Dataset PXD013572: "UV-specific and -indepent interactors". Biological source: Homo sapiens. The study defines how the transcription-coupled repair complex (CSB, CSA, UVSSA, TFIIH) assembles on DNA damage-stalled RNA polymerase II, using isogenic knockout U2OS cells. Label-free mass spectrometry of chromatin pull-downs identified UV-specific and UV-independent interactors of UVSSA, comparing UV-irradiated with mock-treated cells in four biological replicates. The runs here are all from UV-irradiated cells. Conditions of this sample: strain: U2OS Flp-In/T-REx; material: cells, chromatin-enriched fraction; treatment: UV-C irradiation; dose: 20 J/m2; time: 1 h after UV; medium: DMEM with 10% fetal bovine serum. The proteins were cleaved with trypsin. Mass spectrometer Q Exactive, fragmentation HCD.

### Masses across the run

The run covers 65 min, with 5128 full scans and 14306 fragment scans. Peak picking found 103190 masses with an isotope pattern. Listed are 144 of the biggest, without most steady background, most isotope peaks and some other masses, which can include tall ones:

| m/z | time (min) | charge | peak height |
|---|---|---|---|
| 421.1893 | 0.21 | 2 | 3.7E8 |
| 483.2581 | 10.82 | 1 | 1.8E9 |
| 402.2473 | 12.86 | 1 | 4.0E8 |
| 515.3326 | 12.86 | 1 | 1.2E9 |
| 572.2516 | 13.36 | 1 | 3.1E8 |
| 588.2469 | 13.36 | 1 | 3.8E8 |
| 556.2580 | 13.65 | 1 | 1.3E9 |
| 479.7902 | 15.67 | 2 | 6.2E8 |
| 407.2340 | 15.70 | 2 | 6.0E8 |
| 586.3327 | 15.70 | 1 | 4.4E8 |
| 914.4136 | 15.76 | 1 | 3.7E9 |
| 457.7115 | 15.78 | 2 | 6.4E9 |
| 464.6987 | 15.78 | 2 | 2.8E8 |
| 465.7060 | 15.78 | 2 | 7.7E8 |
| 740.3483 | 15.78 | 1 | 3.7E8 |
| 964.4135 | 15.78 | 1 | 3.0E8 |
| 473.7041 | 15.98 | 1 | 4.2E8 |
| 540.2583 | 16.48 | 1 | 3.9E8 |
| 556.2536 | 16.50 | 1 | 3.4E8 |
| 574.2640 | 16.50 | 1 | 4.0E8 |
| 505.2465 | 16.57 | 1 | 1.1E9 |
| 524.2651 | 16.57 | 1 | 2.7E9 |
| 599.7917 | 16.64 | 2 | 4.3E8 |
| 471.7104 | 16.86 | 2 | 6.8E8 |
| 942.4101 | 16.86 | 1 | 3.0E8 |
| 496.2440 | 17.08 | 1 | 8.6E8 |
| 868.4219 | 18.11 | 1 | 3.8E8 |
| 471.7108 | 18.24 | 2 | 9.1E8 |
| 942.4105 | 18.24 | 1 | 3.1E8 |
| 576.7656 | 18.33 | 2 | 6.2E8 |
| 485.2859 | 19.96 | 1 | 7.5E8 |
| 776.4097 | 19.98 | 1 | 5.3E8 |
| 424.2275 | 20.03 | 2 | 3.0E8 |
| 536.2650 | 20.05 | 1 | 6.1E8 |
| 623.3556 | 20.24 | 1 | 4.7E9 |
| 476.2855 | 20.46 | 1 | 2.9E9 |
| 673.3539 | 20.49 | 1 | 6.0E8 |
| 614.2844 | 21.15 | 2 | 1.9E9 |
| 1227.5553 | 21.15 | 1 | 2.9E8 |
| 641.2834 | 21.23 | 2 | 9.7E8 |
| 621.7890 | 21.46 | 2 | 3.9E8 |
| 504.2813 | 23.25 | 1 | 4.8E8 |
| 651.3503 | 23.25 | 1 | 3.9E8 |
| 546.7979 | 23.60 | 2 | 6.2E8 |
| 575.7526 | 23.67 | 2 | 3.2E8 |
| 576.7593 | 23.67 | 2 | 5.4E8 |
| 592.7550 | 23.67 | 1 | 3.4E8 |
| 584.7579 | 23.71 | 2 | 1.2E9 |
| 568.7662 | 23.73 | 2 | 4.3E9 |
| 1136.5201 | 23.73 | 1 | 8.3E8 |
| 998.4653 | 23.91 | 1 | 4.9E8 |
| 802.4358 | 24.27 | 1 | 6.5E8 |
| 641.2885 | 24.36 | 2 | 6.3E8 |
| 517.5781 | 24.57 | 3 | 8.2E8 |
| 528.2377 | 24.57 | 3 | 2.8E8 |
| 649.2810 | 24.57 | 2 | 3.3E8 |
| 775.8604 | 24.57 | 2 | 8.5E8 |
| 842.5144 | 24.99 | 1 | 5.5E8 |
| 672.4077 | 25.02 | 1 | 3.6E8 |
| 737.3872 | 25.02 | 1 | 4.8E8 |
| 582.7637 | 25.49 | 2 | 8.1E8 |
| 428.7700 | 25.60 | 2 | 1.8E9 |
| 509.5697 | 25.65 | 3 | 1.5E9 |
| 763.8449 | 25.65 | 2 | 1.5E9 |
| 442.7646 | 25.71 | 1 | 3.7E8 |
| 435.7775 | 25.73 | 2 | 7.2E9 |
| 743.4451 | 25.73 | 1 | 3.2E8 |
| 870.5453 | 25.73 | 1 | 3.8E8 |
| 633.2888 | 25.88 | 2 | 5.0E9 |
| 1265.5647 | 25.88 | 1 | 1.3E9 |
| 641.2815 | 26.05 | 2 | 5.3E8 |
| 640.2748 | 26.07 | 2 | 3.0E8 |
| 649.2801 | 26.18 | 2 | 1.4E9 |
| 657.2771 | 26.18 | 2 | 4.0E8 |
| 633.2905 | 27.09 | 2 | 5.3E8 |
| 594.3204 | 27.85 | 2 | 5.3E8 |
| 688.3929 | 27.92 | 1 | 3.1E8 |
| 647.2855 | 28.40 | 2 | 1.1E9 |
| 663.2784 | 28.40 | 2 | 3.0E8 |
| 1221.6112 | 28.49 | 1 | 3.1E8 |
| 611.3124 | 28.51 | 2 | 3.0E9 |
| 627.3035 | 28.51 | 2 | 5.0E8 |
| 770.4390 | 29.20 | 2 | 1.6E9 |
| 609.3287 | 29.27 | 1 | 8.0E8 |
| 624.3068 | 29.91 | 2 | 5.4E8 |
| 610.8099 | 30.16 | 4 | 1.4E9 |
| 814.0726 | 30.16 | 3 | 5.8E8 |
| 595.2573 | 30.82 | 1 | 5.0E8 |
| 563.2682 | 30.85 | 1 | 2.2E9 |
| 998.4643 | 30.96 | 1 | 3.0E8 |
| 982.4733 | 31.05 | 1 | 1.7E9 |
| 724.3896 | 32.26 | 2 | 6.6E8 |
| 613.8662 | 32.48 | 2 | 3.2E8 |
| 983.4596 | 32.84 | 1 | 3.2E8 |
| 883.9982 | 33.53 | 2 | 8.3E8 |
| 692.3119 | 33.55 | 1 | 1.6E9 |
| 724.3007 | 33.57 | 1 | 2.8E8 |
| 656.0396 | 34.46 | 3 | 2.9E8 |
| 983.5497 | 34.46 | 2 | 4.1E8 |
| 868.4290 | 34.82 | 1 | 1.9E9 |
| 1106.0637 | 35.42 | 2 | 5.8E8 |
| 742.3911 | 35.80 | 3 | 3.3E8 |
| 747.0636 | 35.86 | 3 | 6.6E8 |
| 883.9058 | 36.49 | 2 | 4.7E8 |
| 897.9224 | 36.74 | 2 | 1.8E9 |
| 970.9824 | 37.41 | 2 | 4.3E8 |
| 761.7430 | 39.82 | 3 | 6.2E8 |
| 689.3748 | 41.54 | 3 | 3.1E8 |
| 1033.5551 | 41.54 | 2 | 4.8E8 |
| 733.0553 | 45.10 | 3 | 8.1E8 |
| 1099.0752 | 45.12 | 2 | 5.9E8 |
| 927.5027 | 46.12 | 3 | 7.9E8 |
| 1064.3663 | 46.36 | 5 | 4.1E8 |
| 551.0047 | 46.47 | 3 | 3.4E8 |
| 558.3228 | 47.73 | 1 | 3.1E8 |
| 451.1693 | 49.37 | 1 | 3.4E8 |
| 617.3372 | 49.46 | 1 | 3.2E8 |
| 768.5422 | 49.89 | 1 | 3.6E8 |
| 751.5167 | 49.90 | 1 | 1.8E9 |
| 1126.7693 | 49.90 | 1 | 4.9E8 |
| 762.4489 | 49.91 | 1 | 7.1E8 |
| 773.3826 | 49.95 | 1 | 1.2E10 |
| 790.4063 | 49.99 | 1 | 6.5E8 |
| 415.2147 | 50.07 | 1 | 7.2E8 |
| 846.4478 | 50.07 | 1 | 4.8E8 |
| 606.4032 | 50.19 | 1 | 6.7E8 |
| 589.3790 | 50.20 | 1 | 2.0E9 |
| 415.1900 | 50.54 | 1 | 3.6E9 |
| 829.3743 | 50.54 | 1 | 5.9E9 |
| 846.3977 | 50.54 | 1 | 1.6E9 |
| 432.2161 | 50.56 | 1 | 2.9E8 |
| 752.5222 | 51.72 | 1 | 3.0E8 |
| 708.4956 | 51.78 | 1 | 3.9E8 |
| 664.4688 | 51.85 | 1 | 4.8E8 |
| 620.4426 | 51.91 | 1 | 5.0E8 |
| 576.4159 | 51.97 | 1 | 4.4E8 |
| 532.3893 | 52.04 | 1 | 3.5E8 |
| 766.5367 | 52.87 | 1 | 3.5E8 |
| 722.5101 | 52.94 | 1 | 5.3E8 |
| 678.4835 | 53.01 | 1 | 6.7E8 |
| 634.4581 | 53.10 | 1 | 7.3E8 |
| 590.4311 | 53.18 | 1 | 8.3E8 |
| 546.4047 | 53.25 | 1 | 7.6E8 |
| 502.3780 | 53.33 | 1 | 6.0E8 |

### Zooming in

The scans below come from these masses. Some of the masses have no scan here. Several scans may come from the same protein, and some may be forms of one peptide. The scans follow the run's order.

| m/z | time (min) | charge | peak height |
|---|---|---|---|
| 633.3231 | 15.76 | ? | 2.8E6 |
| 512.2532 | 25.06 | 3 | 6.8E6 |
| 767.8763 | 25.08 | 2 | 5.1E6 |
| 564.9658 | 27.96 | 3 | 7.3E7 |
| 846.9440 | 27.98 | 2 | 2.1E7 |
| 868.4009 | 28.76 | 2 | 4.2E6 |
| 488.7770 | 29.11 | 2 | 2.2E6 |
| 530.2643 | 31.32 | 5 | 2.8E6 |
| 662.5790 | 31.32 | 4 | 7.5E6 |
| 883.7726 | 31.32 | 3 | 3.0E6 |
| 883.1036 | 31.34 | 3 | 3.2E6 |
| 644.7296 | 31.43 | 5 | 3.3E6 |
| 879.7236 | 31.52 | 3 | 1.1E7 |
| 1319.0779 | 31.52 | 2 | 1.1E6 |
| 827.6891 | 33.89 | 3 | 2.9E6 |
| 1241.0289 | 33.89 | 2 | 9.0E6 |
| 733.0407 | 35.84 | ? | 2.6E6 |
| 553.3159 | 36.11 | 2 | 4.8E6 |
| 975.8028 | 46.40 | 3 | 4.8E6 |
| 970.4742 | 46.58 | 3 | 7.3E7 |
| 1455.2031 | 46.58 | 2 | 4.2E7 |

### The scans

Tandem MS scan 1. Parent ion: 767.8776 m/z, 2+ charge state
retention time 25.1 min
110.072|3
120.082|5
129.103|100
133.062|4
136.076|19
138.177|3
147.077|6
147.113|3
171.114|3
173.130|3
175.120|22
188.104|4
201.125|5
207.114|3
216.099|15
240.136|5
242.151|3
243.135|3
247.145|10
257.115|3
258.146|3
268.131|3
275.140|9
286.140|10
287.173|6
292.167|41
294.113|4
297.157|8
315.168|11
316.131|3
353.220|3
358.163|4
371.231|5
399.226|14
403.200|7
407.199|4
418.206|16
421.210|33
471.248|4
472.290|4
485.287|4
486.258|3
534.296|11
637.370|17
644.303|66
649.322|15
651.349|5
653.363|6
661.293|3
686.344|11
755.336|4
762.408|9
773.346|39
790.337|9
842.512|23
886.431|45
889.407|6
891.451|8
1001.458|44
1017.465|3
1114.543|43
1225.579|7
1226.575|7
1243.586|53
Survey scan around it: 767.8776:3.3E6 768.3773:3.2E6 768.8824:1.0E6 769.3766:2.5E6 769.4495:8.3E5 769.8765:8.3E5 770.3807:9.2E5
Assignments: 136.076 -> Y immonium; 175.120 -> y1; 240.136 -> int. KE-18; 243.135 -> int. EL; 258.146 -> int. KE; 275.140 -> b2-17; 292.167 -> b2; 353.220 -> int. KEL-18; 358.163 -> int. ELD; 371.231 -> int. KEL; 403.200 -> b3-18; 418.206 -> y4; 421.210 -> b3; 471.248 -> int. ELDI; 486.258 -> int. KELD; 534.296 -> b4; 644.303 -> y6; 649.322 -> b5; 686.344 -> y12(2+); 755.336 -> y7-18; 762.408 -> b6; 773.346 -> y7; 886.431 -> y8; 891.451 -> b7; 1001.458 -> y9; 1114.543 -> y10; 1225.579 -> y11-18; 1226.575 -> y11-18+i; 1243.586 -> y11
ID: YKELDIEPEGGER
Confidence: confident, 99%
Protein: UV-stimulated scaffold protein A (UVSSA, Q2YD98)

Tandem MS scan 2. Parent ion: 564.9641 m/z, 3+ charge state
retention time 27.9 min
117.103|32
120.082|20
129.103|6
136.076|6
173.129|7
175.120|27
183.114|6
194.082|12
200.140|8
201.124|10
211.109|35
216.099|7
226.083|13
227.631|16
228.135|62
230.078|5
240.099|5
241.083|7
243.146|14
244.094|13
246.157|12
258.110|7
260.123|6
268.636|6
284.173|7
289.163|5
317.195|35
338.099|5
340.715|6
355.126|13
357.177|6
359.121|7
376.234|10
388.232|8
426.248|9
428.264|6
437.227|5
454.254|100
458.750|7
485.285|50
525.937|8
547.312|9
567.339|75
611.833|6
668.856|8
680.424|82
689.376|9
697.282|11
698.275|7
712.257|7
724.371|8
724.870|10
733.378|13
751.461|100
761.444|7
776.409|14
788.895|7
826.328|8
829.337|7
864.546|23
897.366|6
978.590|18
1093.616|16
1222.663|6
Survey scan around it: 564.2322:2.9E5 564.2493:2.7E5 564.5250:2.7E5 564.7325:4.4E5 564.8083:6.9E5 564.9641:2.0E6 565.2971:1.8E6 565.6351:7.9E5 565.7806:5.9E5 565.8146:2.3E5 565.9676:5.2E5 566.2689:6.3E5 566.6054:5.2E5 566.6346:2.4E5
Assignments: 175.120 -> y1; 200.140 -> a2; 211.109 -> b2-17; 216.099 -> int. EN-28; 226.083 -> int. EN-18; 227.631 -> y4(2+); 228.135 -> b2; 230.078 -> int. DN; 240.099 -> int. QE-18; 244.094 -> int. EN; 246.157 -> y2; 258.110 -> int. QE; 284.173 -> y5(2+); 317.195 -> y3; 340.715 -> y6(2+); 357.177 -> b3; 359.121 -> int. NED; 376.234 -> y7(2+); 437.227 -> y4-17; 454.254 -> y4; 547.312 -> y10(2+); 567.339 -> y5; 611.833 -> y11(2+); 668.856 -> y12(2+); 680.424 -> y6; 697.282 -> b6-18; 724.371 -> b13(2+); 724.870 -> y13-17(2+); 733.378 -> y13(2+); 751.461 -> y7; 788.895 -> y14-17(2+); 829.337 -> b7; 864.546 -> y8; 978.590 -> y9; 1093.616 -> y10; 1222.663 -> y11
ID: VQENEDNLALIHAAR
Confidence: confident, 99%
Protein: UV-stimulated scaffold protein A (UVSSA, Q2YD98)

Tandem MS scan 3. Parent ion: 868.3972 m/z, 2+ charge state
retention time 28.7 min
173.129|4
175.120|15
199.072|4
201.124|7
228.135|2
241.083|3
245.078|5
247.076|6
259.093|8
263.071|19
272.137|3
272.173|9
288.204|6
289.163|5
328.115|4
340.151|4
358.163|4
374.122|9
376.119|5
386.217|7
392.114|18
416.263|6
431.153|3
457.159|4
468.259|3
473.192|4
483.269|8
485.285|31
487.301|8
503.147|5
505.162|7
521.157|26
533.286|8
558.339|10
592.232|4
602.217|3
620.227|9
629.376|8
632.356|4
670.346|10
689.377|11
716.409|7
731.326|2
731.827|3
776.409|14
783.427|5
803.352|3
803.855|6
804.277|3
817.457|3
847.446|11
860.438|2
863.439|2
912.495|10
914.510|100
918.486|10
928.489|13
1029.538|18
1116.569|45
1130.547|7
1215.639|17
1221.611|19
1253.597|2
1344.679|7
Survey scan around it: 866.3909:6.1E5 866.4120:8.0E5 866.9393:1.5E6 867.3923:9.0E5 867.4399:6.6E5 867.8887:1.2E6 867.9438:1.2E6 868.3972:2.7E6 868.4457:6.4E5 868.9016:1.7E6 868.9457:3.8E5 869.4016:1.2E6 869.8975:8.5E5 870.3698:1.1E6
Assignments: 175.120 -> y1; 199.072 -> b2-64; 241.083 -> int. EE-18; 245.078 -> int. DE; 259.093 -> int. EE; 263.071 -> b2; 288.204 -> y2; 328.115 -> b3-64; 340.151 -> int. EEV-18; 358.163 -> int. EEV; 374.122 -> int. DEE; 392.114 -> b3; 416.263 -> y3; 457.159 -> b4-64; 473.192 -> int. DEEV; 487.301 -> y4; 503.147 -> b4-18; 521.157 -> b4; 558.339 -> y5; 592.232 -> a5; 602.217 -> b5-18; 620.227 -> b5; 629.376 -> y6; 716.409 -> y7; 804.277 -> b7-18; 817.457 -> y8; 914.510 -> y9; 1029.538 -> y10; 1116.569 -> y11; 1215.639 -> y12; 1344.679 -> y13
ID: M(ox)DEEVSDPTSAAAQLR
Confidence: confident, 99%
Protein: UV-stimulated scaffold protein A (UVSSA, Q2YD98)

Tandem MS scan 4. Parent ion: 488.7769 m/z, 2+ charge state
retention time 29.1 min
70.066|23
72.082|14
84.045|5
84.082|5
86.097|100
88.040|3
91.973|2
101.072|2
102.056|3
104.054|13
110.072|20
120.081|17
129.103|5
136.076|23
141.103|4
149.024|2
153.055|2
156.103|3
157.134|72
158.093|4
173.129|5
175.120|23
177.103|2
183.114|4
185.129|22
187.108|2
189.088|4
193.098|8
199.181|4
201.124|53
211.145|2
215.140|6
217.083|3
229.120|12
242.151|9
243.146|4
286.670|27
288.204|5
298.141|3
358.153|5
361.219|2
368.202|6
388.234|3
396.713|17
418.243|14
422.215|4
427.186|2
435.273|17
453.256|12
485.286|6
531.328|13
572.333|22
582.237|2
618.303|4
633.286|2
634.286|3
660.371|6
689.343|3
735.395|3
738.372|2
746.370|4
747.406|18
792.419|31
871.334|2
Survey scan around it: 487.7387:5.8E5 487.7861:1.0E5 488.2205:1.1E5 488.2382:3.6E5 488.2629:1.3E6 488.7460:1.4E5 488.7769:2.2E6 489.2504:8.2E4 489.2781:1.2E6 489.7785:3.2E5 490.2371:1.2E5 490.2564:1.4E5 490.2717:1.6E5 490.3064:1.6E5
Assignments: 86.097 -> L/I immonium; 110.072 -> H immonium; 120.081 -> F immonium; 136.076 -> Y immonium; 157.134 -> a2; 158.093 -> y1-17; 175.120 -> y1; 185.129 -> b2; 242.151 -> b3; 286.670 -> y4(2+); 288.204 -> y2; 358.153 -> int. GYH; 368.202 -> y5(2+); 396.713 -> y6(2+); 418.243 -> y3-17; 435.273 -> y3; 453.256 -> y7(2+); 572.333 -> y4; 689.343 -> b6; 735.395 -> y5; 792.419 -> y6
ID: ALGYHFLR
Confidence: confident, 99%
Protein: UV-stimulated scaffold protein A (UVSSA, Q2YD98)

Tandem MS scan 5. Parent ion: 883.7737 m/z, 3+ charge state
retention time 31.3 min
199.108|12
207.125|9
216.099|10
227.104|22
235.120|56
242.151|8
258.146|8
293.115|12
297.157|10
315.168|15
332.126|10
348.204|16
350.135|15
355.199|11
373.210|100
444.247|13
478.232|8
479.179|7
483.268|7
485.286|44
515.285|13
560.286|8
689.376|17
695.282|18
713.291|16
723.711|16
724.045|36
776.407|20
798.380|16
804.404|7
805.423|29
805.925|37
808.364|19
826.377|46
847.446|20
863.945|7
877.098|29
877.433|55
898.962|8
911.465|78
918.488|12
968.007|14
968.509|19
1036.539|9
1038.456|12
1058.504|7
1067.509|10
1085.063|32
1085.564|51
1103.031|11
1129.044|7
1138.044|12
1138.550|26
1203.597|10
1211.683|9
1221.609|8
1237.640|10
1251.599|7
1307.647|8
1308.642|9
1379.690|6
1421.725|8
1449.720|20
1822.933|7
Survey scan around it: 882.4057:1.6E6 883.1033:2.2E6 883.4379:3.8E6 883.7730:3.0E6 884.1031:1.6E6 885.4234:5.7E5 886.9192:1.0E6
Assignments: 199.108 -> int. EP-28; 207.125 -> int. PH-28; 227.104 -> int. EP; 235.120 -> int. PH; 258.146 -> y5(2+); 293.115 -> int. YE; 332.126 -> b3-18; 348.204 -> int. PHI; 350.135 -> b3; 355.199 -> y3-18; 373.210 -> y3; 444.247 -> y4; 479.179 -> b4; 515.285 -> y5; 560.286 -> int. PHIPD; 695.282 -> b6-18; 713.291 -> b6; 798.380 -> a7; 805.423 -> y14(2+); 805.925 -> y14(2+)+i; 808.364 -> b7-18; 826.377 -> b7; 877.098 -> p-18(3+); 877.433 -> p-17(3+); 911.465 -> y16(2+); 968.007 -> y17(2+); 968.509 -> y17(2+)+i; 1036.539 -> y18(2+); 1038.456 -> b9; 1058.504 -> b18-17(2+); 1085.063 -> y19(2+); 1085.564 -> y19(2+)+i; 1129.044 -> b20-18(2+); 1138.044 -> b20(2+); 1138.550 -> b20(2+)+i; 1203.597 -> y11
ID: EGYEPHIPDHLRPEYGLEAAPEK picked at isotope +2
Confidence: probable, 90%
Protein: UV-stimulated scaffold protein A (UVSSA, Q2YD98)

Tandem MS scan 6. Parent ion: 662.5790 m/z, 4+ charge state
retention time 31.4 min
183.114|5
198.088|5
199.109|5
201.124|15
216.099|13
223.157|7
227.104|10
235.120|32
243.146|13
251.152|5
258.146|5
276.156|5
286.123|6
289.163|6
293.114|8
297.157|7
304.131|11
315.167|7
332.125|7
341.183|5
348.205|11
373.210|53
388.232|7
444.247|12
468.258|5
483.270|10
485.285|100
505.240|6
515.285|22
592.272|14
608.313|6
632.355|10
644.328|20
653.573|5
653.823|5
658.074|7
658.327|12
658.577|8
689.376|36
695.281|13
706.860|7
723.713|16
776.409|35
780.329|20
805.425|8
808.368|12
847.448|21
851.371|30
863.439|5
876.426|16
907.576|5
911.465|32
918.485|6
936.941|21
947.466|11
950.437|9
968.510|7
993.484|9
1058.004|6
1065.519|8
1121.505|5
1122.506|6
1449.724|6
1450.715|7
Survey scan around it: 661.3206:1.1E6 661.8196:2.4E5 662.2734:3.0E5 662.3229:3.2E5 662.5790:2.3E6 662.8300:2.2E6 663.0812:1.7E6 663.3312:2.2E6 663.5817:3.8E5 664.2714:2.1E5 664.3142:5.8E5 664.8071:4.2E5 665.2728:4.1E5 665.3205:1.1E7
Assignments: 258.146 -> y5(2+); 276.156 -> y2; 332.125 -> b3-18; 348.205 -> int. PHI; 373.210 -> y3; 444.247 -> y4; 515.285 -> y5; 644.328 -> y6; 658.074 -> p-18(4+); 658.327 -> p-17(4+); 658.577 -> p-17(4+)+i; 695.281 -> b6-18; 723.713 -> y19(3+); 805.425 -> y14(2+); 808.368 -> b7-18; 911.465 -> y16(2+); 936.941 -> b16-18(2+); 993.484 -> b17-18(2+); 1058.004 -> b18-18(2+)
ID: EGYEPHIPDHLRPEYGLEAAPEK
Confidence: probable, 90%
Protein: UV-stimulated scaffold protein A (UVSSA, Q2YD98)

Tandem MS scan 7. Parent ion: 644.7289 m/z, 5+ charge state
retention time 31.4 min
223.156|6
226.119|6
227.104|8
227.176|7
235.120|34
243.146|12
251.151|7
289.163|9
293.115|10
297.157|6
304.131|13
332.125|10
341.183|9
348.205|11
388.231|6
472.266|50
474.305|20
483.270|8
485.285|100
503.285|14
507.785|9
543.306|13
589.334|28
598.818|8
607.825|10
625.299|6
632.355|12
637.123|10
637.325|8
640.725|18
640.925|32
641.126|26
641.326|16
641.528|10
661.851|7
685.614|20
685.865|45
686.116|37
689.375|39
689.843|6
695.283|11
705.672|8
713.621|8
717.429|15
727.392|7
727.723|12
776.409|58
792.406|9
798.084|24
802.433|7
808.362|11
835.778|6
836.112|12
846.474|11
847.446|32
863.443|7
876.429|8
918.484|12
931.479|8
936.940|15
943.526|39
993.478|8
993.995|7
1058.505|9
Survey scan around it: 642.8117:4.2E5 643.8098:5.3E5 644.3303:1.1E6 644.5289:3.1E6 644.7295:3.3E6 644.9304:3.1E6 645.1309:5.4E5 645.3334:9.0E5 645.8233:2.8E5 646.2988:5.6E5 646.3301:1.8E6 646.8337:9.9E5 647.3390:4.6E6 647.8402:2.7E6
Assignments: 332.125 -> b3-18; 348.205 -> int. PHI; 472.266 -> y8(2+); 474.305 -> y4; 507.785 -> y9(2+); 543.306 -> y10(2+); 589.334 -> y5; 598.818 -> y11-18(2+); 607.825 -> y11(2+); 640.725 -> p-18(5+); 640.925 -> p-17(5+); 641.126 -> p-17(5+)+i; 641.326 -> p-17(5+)+2i; 641.528 -> p-17(5+)+3i; 695.283 -> b6-18; 717.429 -> y6; 727.392 -> y19(3+); 727.723 -> y19(3+)+i; 798.084 -> y21(3+); 808.362 -> b7-18; 835.778 -> y22(3+); 836.112 -> y22(3+)+i; 846.474 -> y7; 936.940 -> b16-18(2+); 943.526 -> y8; 993.478 -> b17-18(2+); 1058.505 -> b18-17(2+)
ID: EGYEPHIPDHLRPEYGLEAAPEKDTVVR picked at isotope +2
Confidence: probable, 90%
Protein: UV-stimulated scaffold protein A (UVSSA, Q2YD98)

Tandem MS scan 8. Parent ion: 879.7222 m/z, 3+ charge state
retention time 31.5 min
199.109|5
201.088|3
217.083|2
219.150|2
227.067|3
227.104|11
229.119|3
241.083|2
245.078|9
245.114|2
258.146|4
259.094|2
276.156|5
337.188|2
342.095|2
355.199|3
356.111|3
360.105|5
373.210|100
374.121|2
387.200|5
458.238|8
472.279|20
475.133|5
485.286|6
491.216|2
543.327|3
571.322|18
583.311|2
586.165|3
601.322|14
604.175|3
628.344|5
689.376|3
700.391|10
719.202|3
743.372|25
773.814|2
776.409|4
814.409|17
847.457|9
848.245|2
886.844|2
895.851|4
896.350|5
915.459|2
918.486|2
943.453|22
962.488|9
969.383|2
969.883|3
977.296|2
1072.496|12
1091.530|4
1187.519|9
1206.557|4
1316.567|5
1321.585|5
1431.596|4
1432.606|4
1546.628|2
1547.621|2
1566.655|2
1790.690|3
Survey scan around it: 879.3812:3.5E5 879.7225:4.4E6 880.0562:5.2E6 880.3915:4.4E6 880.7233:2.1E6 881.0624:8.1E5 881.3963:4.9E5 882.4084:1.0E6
Assignments: 199.109 -> int. PE-28; 201.088 -> int. EA; 217.083 -> int. ED-28; 227.067 -> int. ED-18; 227.104 -> int. PE; 229.119 -> int. VE; 241.083 -> int. EE-18; 245.078 -> int. ED; 258.146 -> y2-18; 259.094 -> int. EE; 276.156 -> y2; 342.095 -> int. DED-18; 355.199 -> y3-18; 356.111 -> int. EED-18; 360.105 -> int. DED; 373.210 -> y3; 374.121 -> int. EED; 387.200 -> b3; 458.238 -> b4; 472.279 -> y4; 475.133 -> int. DEDD; 491.216 -> int. EDFV; 543.327 -> a5; 571.322 -> b5; 583.311 -> y5-18; 601.322 -> y5; 628.344 -> b6; 700.391 -> y6; 743.372 -> b7; 773.814 -> b14(2+); 814.409 -> b8; 847.457 -> y7; 886.844 -> b16-18(2+); 895.851 -> b16(2+); 896.350 -> b16(2+)+i; 915.459 -> a9; 943.453 -> b9; 962.488 -> y8; 969.383 -> b17(2+); 969.883 -> b17(2+)+i; 1072.496 -> b10; 1091.530 -> y9; 1187.519 -> b11; 1206.557 -> y10; 1316.567 -> b12; 1321.585 -> y11; 1431.596 -> b13; 1432.606 -> y12-18; 1546.628 -> b14; 1547.621 -> b14+i; 1790.690 -> b16
ID: RTEALGDAEEDEDDEDFVEVPEK
Confidence: confident, 99%
Protein: UV-stimulated scaffold protein A (UVSSA, Q2YD98)

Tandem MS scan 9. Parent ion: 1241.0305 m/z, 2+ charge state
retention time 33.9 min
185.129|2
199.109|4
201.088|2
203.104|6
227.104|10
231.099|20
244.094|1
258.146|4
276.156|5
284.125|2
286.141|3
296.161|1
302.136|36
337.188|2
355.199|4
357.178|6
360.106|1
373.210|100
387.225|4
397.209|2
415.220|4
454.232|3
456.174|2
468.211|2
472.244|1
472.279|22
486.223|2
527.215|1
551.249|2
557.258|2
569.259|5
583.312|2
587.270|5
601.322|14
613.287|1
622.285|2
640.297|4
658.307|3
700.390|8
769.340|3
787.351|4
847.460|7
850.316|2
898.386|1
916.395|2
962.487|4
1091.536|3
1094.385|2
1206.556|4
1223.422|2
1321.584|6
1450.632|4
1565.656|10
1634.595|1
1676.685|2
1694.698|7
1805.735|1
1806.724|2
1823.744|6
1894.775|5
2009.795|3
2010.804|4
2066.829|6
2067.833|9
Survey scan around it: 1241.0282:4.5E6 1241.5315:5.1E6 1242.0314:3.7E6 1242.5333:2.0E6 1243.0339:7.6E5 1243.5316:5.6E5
Compared with scan 8, this peptide measures about 156.10 Da lighter. Shared peaks include scan 8's y4, y5, y6, y7, y8, y9, y10 and y11. Shifted by that mass: scan 8's b3 to 231.099 (b2 here), b4 to 302.136 (b3 here), b5 to 415.220 (b4 here), b6 to 472.244 (b5 here), b7 to 587.270 (b6 here).
Assignments: 185.129 -> int. AL; 199.109 -> int. PE-28; 201.088 -> int. EA; 203.104 -> a2; 227.104 -> int. PE; 231.099 -> b2; 244.094 -> int. GDA; 258.146 -> y2-18; 276.156 -> y2; 284.125 -> b3-18; 286.141 -> int. LGD; 302.136 -> b3; 355.199 -> y3-18; 357.178 -> int. ALGD; 360.106 -> int. DED; 373.210 -> y3; 387.225 -> a4; 397.209 -> b4-18; 415.220 -> b4; 454.232 -> b5-18; 472.244 -> b5; 472.279 -> y4; 569.259 -> b6-18; 583.312 -> y5-18; 587.270 -> b6; 601.322 -> y5; 640.297 -> b7-18; 658.307 -> b7; 700.390 -> y6; 769.340 -> b8-18; 787.351 -> b8; 847.460 -> y7; 898.386 -> b9-18; 916.395 -> b9; 962.487 -> y8; 1091.536 -> y9; 1206.556 -> y10; 1321.584 -> y11; 1450.632 -> y12; 1565.656 -> y13; 1634.595 -> b15; 1676.685 -> y14-18; 1694.698 -> y14; 1805.735 -> y15-18; 1806.724 -> y15-17; 1823.744 -> y15; 1894.775 -> y16; 2066.829 -> y18; 2067.833 -> y18+i
ID: TEALGDAEEDEDDEDFVEVPEK
Confidence: confident, 99%
Protein: UV-stimulated scaffold protein A (UVSSA, Q2YD98)

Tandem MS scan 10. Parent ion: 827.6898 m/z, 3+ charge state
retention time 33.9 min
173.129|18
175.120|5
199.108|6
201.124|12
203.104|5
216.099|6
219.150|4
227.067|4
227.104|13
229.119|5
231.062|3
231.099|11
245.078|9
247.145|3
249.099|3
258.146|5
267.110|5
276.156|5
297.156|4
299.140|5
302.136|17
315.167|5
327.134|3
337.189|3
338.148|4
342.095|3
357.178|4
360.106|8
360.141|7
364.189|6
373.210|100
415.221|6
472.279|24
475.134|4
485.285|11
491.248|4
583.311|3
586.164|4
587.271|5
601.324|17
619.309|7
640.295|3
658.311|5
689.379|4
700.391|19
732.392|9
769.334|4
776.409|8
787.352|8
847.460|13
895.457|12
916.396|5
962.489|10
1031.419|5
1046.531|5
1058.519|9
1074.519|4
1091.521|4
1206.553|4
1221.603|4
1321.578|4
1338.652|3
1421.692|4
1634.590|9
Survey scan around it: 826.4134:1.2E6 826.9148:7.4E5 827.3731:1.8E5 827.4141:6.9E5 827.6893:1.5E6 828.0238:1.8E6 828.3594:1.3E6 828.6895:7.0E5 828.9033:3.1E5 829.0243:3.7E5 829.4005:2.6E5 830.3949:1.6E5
The same neutral mass as scan 9, at another charge and at about the same time. Shared peaks include that scan's y4, y5, y6, y7, y8, y9, y10 and y11.
Assignments: 199.108 -> int. PE-28; 201.124 -> int. VE-28; 203.104 -> a2; 219.150 -> int. FV-28; 227.067 -> int. ED-18; 227.104 -> int. PE; 229.119 -> int. VE; 231.062 -> int. DD; 231.099 -> b2; 245.078 -> int. ED; 247.145 -> int. FV; 258.146 -> y2-18; 276.156 -> y2; 302.136 -> b3; 342.095 -> int. DED-18; 357.178 -> int. ALGD; 360.106 -> int. DED; 373.210 -> y3; 415.221 -> b4; 472.279 -> y4; 475.134 -> int. DEDD; 583.311 -> y5-18; 587.271 -> b6; 601.324 -> y5; 640.295 -> b7-18; 658.311 -> b7; 700.391 -> y6; 769.334 -> b8-18; 787.352 -> b8; 847.460 -> y7; 916.396 -> b9; 962.489 -> y8; 1031.419 -> b10; 1091.521 -> y9; 1206.553 -> y10; 1321.578 -> y11; 1634.590 -> b15
ID: TEALGDAEEDEDDEDFVEVPEK
Confidence: confident, 99%
Protein: UV-stimulated scaffold protein A (UVSSA, Q2YD98)

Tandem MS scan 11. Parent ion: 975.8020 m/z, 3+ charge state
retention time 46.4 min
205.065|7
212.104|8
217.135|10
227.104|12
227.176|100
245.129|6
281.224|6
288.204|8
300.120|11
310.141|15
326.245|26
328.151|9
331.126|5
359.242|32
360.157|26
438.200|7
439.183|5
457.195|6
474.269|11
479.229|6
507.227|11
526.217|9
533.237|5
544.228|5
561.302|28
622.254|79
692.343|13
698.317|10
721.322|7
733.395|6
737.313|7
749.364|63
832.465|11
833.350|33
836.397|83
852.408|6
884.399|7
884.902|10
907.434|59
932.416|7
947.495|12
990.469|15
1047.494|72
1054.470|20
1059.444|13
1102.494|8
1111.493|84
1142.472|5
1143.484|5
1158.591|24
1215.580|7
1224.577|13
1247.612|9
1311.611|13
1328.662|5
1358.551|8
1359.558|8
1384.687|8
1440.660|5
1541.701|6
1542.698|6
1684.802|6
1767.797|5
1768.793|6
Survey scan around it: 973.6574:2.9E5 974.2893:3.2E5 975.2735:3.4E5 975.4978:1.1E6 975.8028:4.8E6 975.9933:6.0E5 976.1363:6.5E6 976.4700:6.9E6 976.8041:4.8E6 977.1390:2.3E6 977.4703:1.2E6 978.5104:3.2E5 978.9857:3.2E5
Assignments: 205.065 -> int. GM(ox); 212.104 -> int. PN; 217.135 -> int. PF-28; 227.104 -> int. PE; 227.176 -> b2; 245.129 -> int. PF; 288.204 -> y2; 310.141 -> int. PET-18; 326.245 -> b3; 328.151 -> int. PET; 359.242 -> y3; 360.157 -> int. PFD; 438.200 -> int. PNPE; 457.195 -> int. PETE; 474.269 -> y4; 507.227 -> int. PFDF; 544.228 -> int. PETES; 561.302 -> y5; 622.254 -> int. PFDFD; 692.343 -> y6; 749.364 -> y7; 832.465 -> b7; 836.397 -> y8; 852.408 -> y17-64(2+); 884.399 -> y17(2+); 884.902 -> y17(2+)+i; 907.434 -> y9; 932.416 -> y18-18(2+); 947.495 -> b8; 990.469 -> y10-64; 1047.494 -> y11-64; 1054.470 -> y10; 1111.493 -> y11; 1158.591 -> b10; 1224.577 -> y12; 1247.612 -> y13-64; 1311.611 -> y13; 1384.687 -> b12; 1440.660 -> y14; 1541.701 -> y15; 1542.698 -> y15+i; 1767.797 -> y17; 1768.793 -> y17+i
ID: LLVPFDFDPNPETESLGM(ox)ASGMSDALR
Confidence: confident, 99%
Protein: UV-stimulated scaffold protein A (UVSSA, Q2YD98)

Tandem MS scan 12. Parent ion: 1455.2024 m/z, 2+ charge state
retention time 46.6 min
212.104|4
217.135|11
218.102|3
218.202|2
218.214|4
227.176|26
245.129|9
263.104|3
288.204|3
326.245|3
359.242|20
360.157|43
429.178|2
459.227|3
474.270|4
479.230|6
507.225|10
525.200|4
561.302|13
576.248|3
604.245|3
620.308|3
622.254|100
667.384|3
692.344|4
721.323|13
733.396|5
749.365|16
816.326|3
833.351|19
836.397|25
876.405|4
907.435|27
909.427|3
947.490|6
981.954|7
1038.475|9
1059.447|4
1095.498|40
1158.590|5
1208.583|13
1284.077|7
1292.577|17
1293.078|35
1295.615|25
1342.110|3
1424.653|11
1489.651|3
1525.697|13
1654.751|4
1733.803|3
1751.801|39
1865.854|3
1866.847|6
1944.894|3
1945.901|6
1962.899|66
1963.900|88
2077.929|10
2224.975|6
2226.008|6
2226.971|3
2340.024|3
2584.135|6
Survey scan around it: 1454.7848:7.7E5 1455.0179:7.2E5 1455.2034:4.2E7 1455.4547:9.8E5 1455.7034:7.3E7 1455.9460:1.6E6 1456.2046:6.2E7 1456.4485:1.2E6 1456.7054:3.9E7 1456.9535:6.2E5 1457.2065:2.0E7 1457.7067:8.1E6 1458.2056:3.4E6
Relative to scan 11, this peptide measures about 15.99 Da lighter. The peaks in common include that scan's y2, y3, y4, y5, y6, y7, y8 and y9. Shifted by that mass: scan 11's y10 to 1038.475, y11 to 1095.498, y12 to 1208.583, y13 to 1295.615, y14 to 1424.653.
Assignments: 212.104 -> int. PN; 217.135 -> int. PF-28; 227.176 -> b2; 245.129 -> int. PF; 263.104 -> int. FD; 288.204 -> y2; 326.245 -> b3; 359.242 -> y3; 360.157 -> int. PFD; 459.227 -> int. VPFD; 474.270 -> y4; 507.225 -> int. PFDF; 525.200 -> int. FDFD; 561.302 -> y5; 622.254 -> int. PFDFD; 667.384 -> b6-18; 692.344 -> y6; 749.365 -> y7; 836.397 -> y8; 876.405 -> y17(2+); 907.435 -> y9; 947.490 -> b8; 981.954 -> y19(2+); 1038.475 -> y10; 1095.498 -> y11; 1158.590 -> b10; 1208.583 -> y12; 1292.577 -> y24(2+); 1293.078 -> y24(2+)+i; 1295.615 -> y13; 1342.110 -> y25(2+); 1424.653 -> y14; 1525.697 -> y15; 1654.751 -> y16; 1733.803 -> y17-18; 1751.801 -> y17; 1865.854 -> y18; 1866.847 -> y18+i; 1944.894 -> y19-18; 1945.901 -> y19-18+i; 1962.899 -> y19; 1963.900 -> y19+i; 2077.929 -> y20; 2340.024 -> y22; 2584.135 -> y24
ID: LLVPFDFDPNPETESLGMASGMSDALR
Confidence: confident, 99%
Protein: UV-stimulated scaffold protein A (UVSSA, Q2YD98)

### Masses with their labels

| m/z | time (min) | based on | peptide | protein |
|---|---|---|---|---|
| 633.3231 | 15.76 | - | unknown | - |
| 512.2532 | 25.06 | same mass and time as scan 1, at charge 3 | YKELDIEPEGGER | UVSSA |
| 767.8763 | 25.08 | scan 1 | YKELDIEPEGGER | UVSSA |
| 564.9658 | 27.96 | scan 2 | VQENEDNLALIHAAR | UVSSA |
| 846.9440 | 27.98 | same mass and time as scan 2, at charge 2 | VQENEDNLALIHAAR | UVSSA |
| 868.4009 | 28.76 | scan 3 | M(ox)DEEVSDPTSAAAQLR | UVSSA |
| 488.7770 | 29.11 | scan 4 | ALGYHFLR | UVSSA |
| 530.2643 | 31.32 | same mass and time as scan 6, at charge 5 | EGYEPHIPDHLRPEYGLEAAPEK | UVSSA |
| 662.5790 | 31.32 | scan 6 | EGYEPHIPDHLRPEYGLEAAPEK | UVSSA |
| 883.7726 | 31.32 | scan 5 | EGYEPHIPDHLRPEYGLEAAPEK picked at isotope +2 | UVSSA |
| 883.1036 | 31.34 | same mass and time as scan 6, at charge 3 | EGYEPHIPDHLRPEYGLEAAPEK | UVSSA |
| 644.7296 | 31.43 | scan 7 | EGYEPHIPDHLRPEYGLEAAPEKDTVVR picked at isotope +2 | UVSSA |
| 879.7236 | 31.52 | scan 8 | RTEALGDAEEDEDDEDFVEVPEK | UVSSA |
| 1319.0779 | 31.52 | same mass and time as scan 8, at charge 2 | RTEALGDAEEDEDDEDFVEVPEK | UVSSA |
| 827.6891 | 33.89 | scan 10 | TEALGDAEEDEDDEDFVEVPEK | UVSSA |
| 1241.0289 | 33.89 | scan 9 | TEALGDAEEDEDDEDFVEVPEK | UVSSA |
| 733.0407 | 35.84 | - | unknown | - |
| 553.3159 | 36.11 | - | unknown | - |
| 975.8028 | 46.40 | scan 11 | LLVPFDFDPNPETESLGM(ox)ASGMSDALR | UVSSA |
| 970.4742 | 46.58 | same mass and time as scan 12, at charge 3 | LLVPFDFDPNPETESLGMASGMSDALR | UVSSA |
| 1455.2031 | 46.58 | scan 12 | LLVPFDFDPNPETESLGMASGMSDALR | UVSSA |

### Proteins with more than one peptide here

- Scans 1, 2, 3, 4, 5, 6, 7, 8, 9, 10, 11 and 12: 9 peptides of UV-stimulated scaffold protein A (UVSSA, Q2YD98). These scans cover residues 132-139, 202-228, 316-330, 378-390, 392-442 and 450-465 of its 709 residues.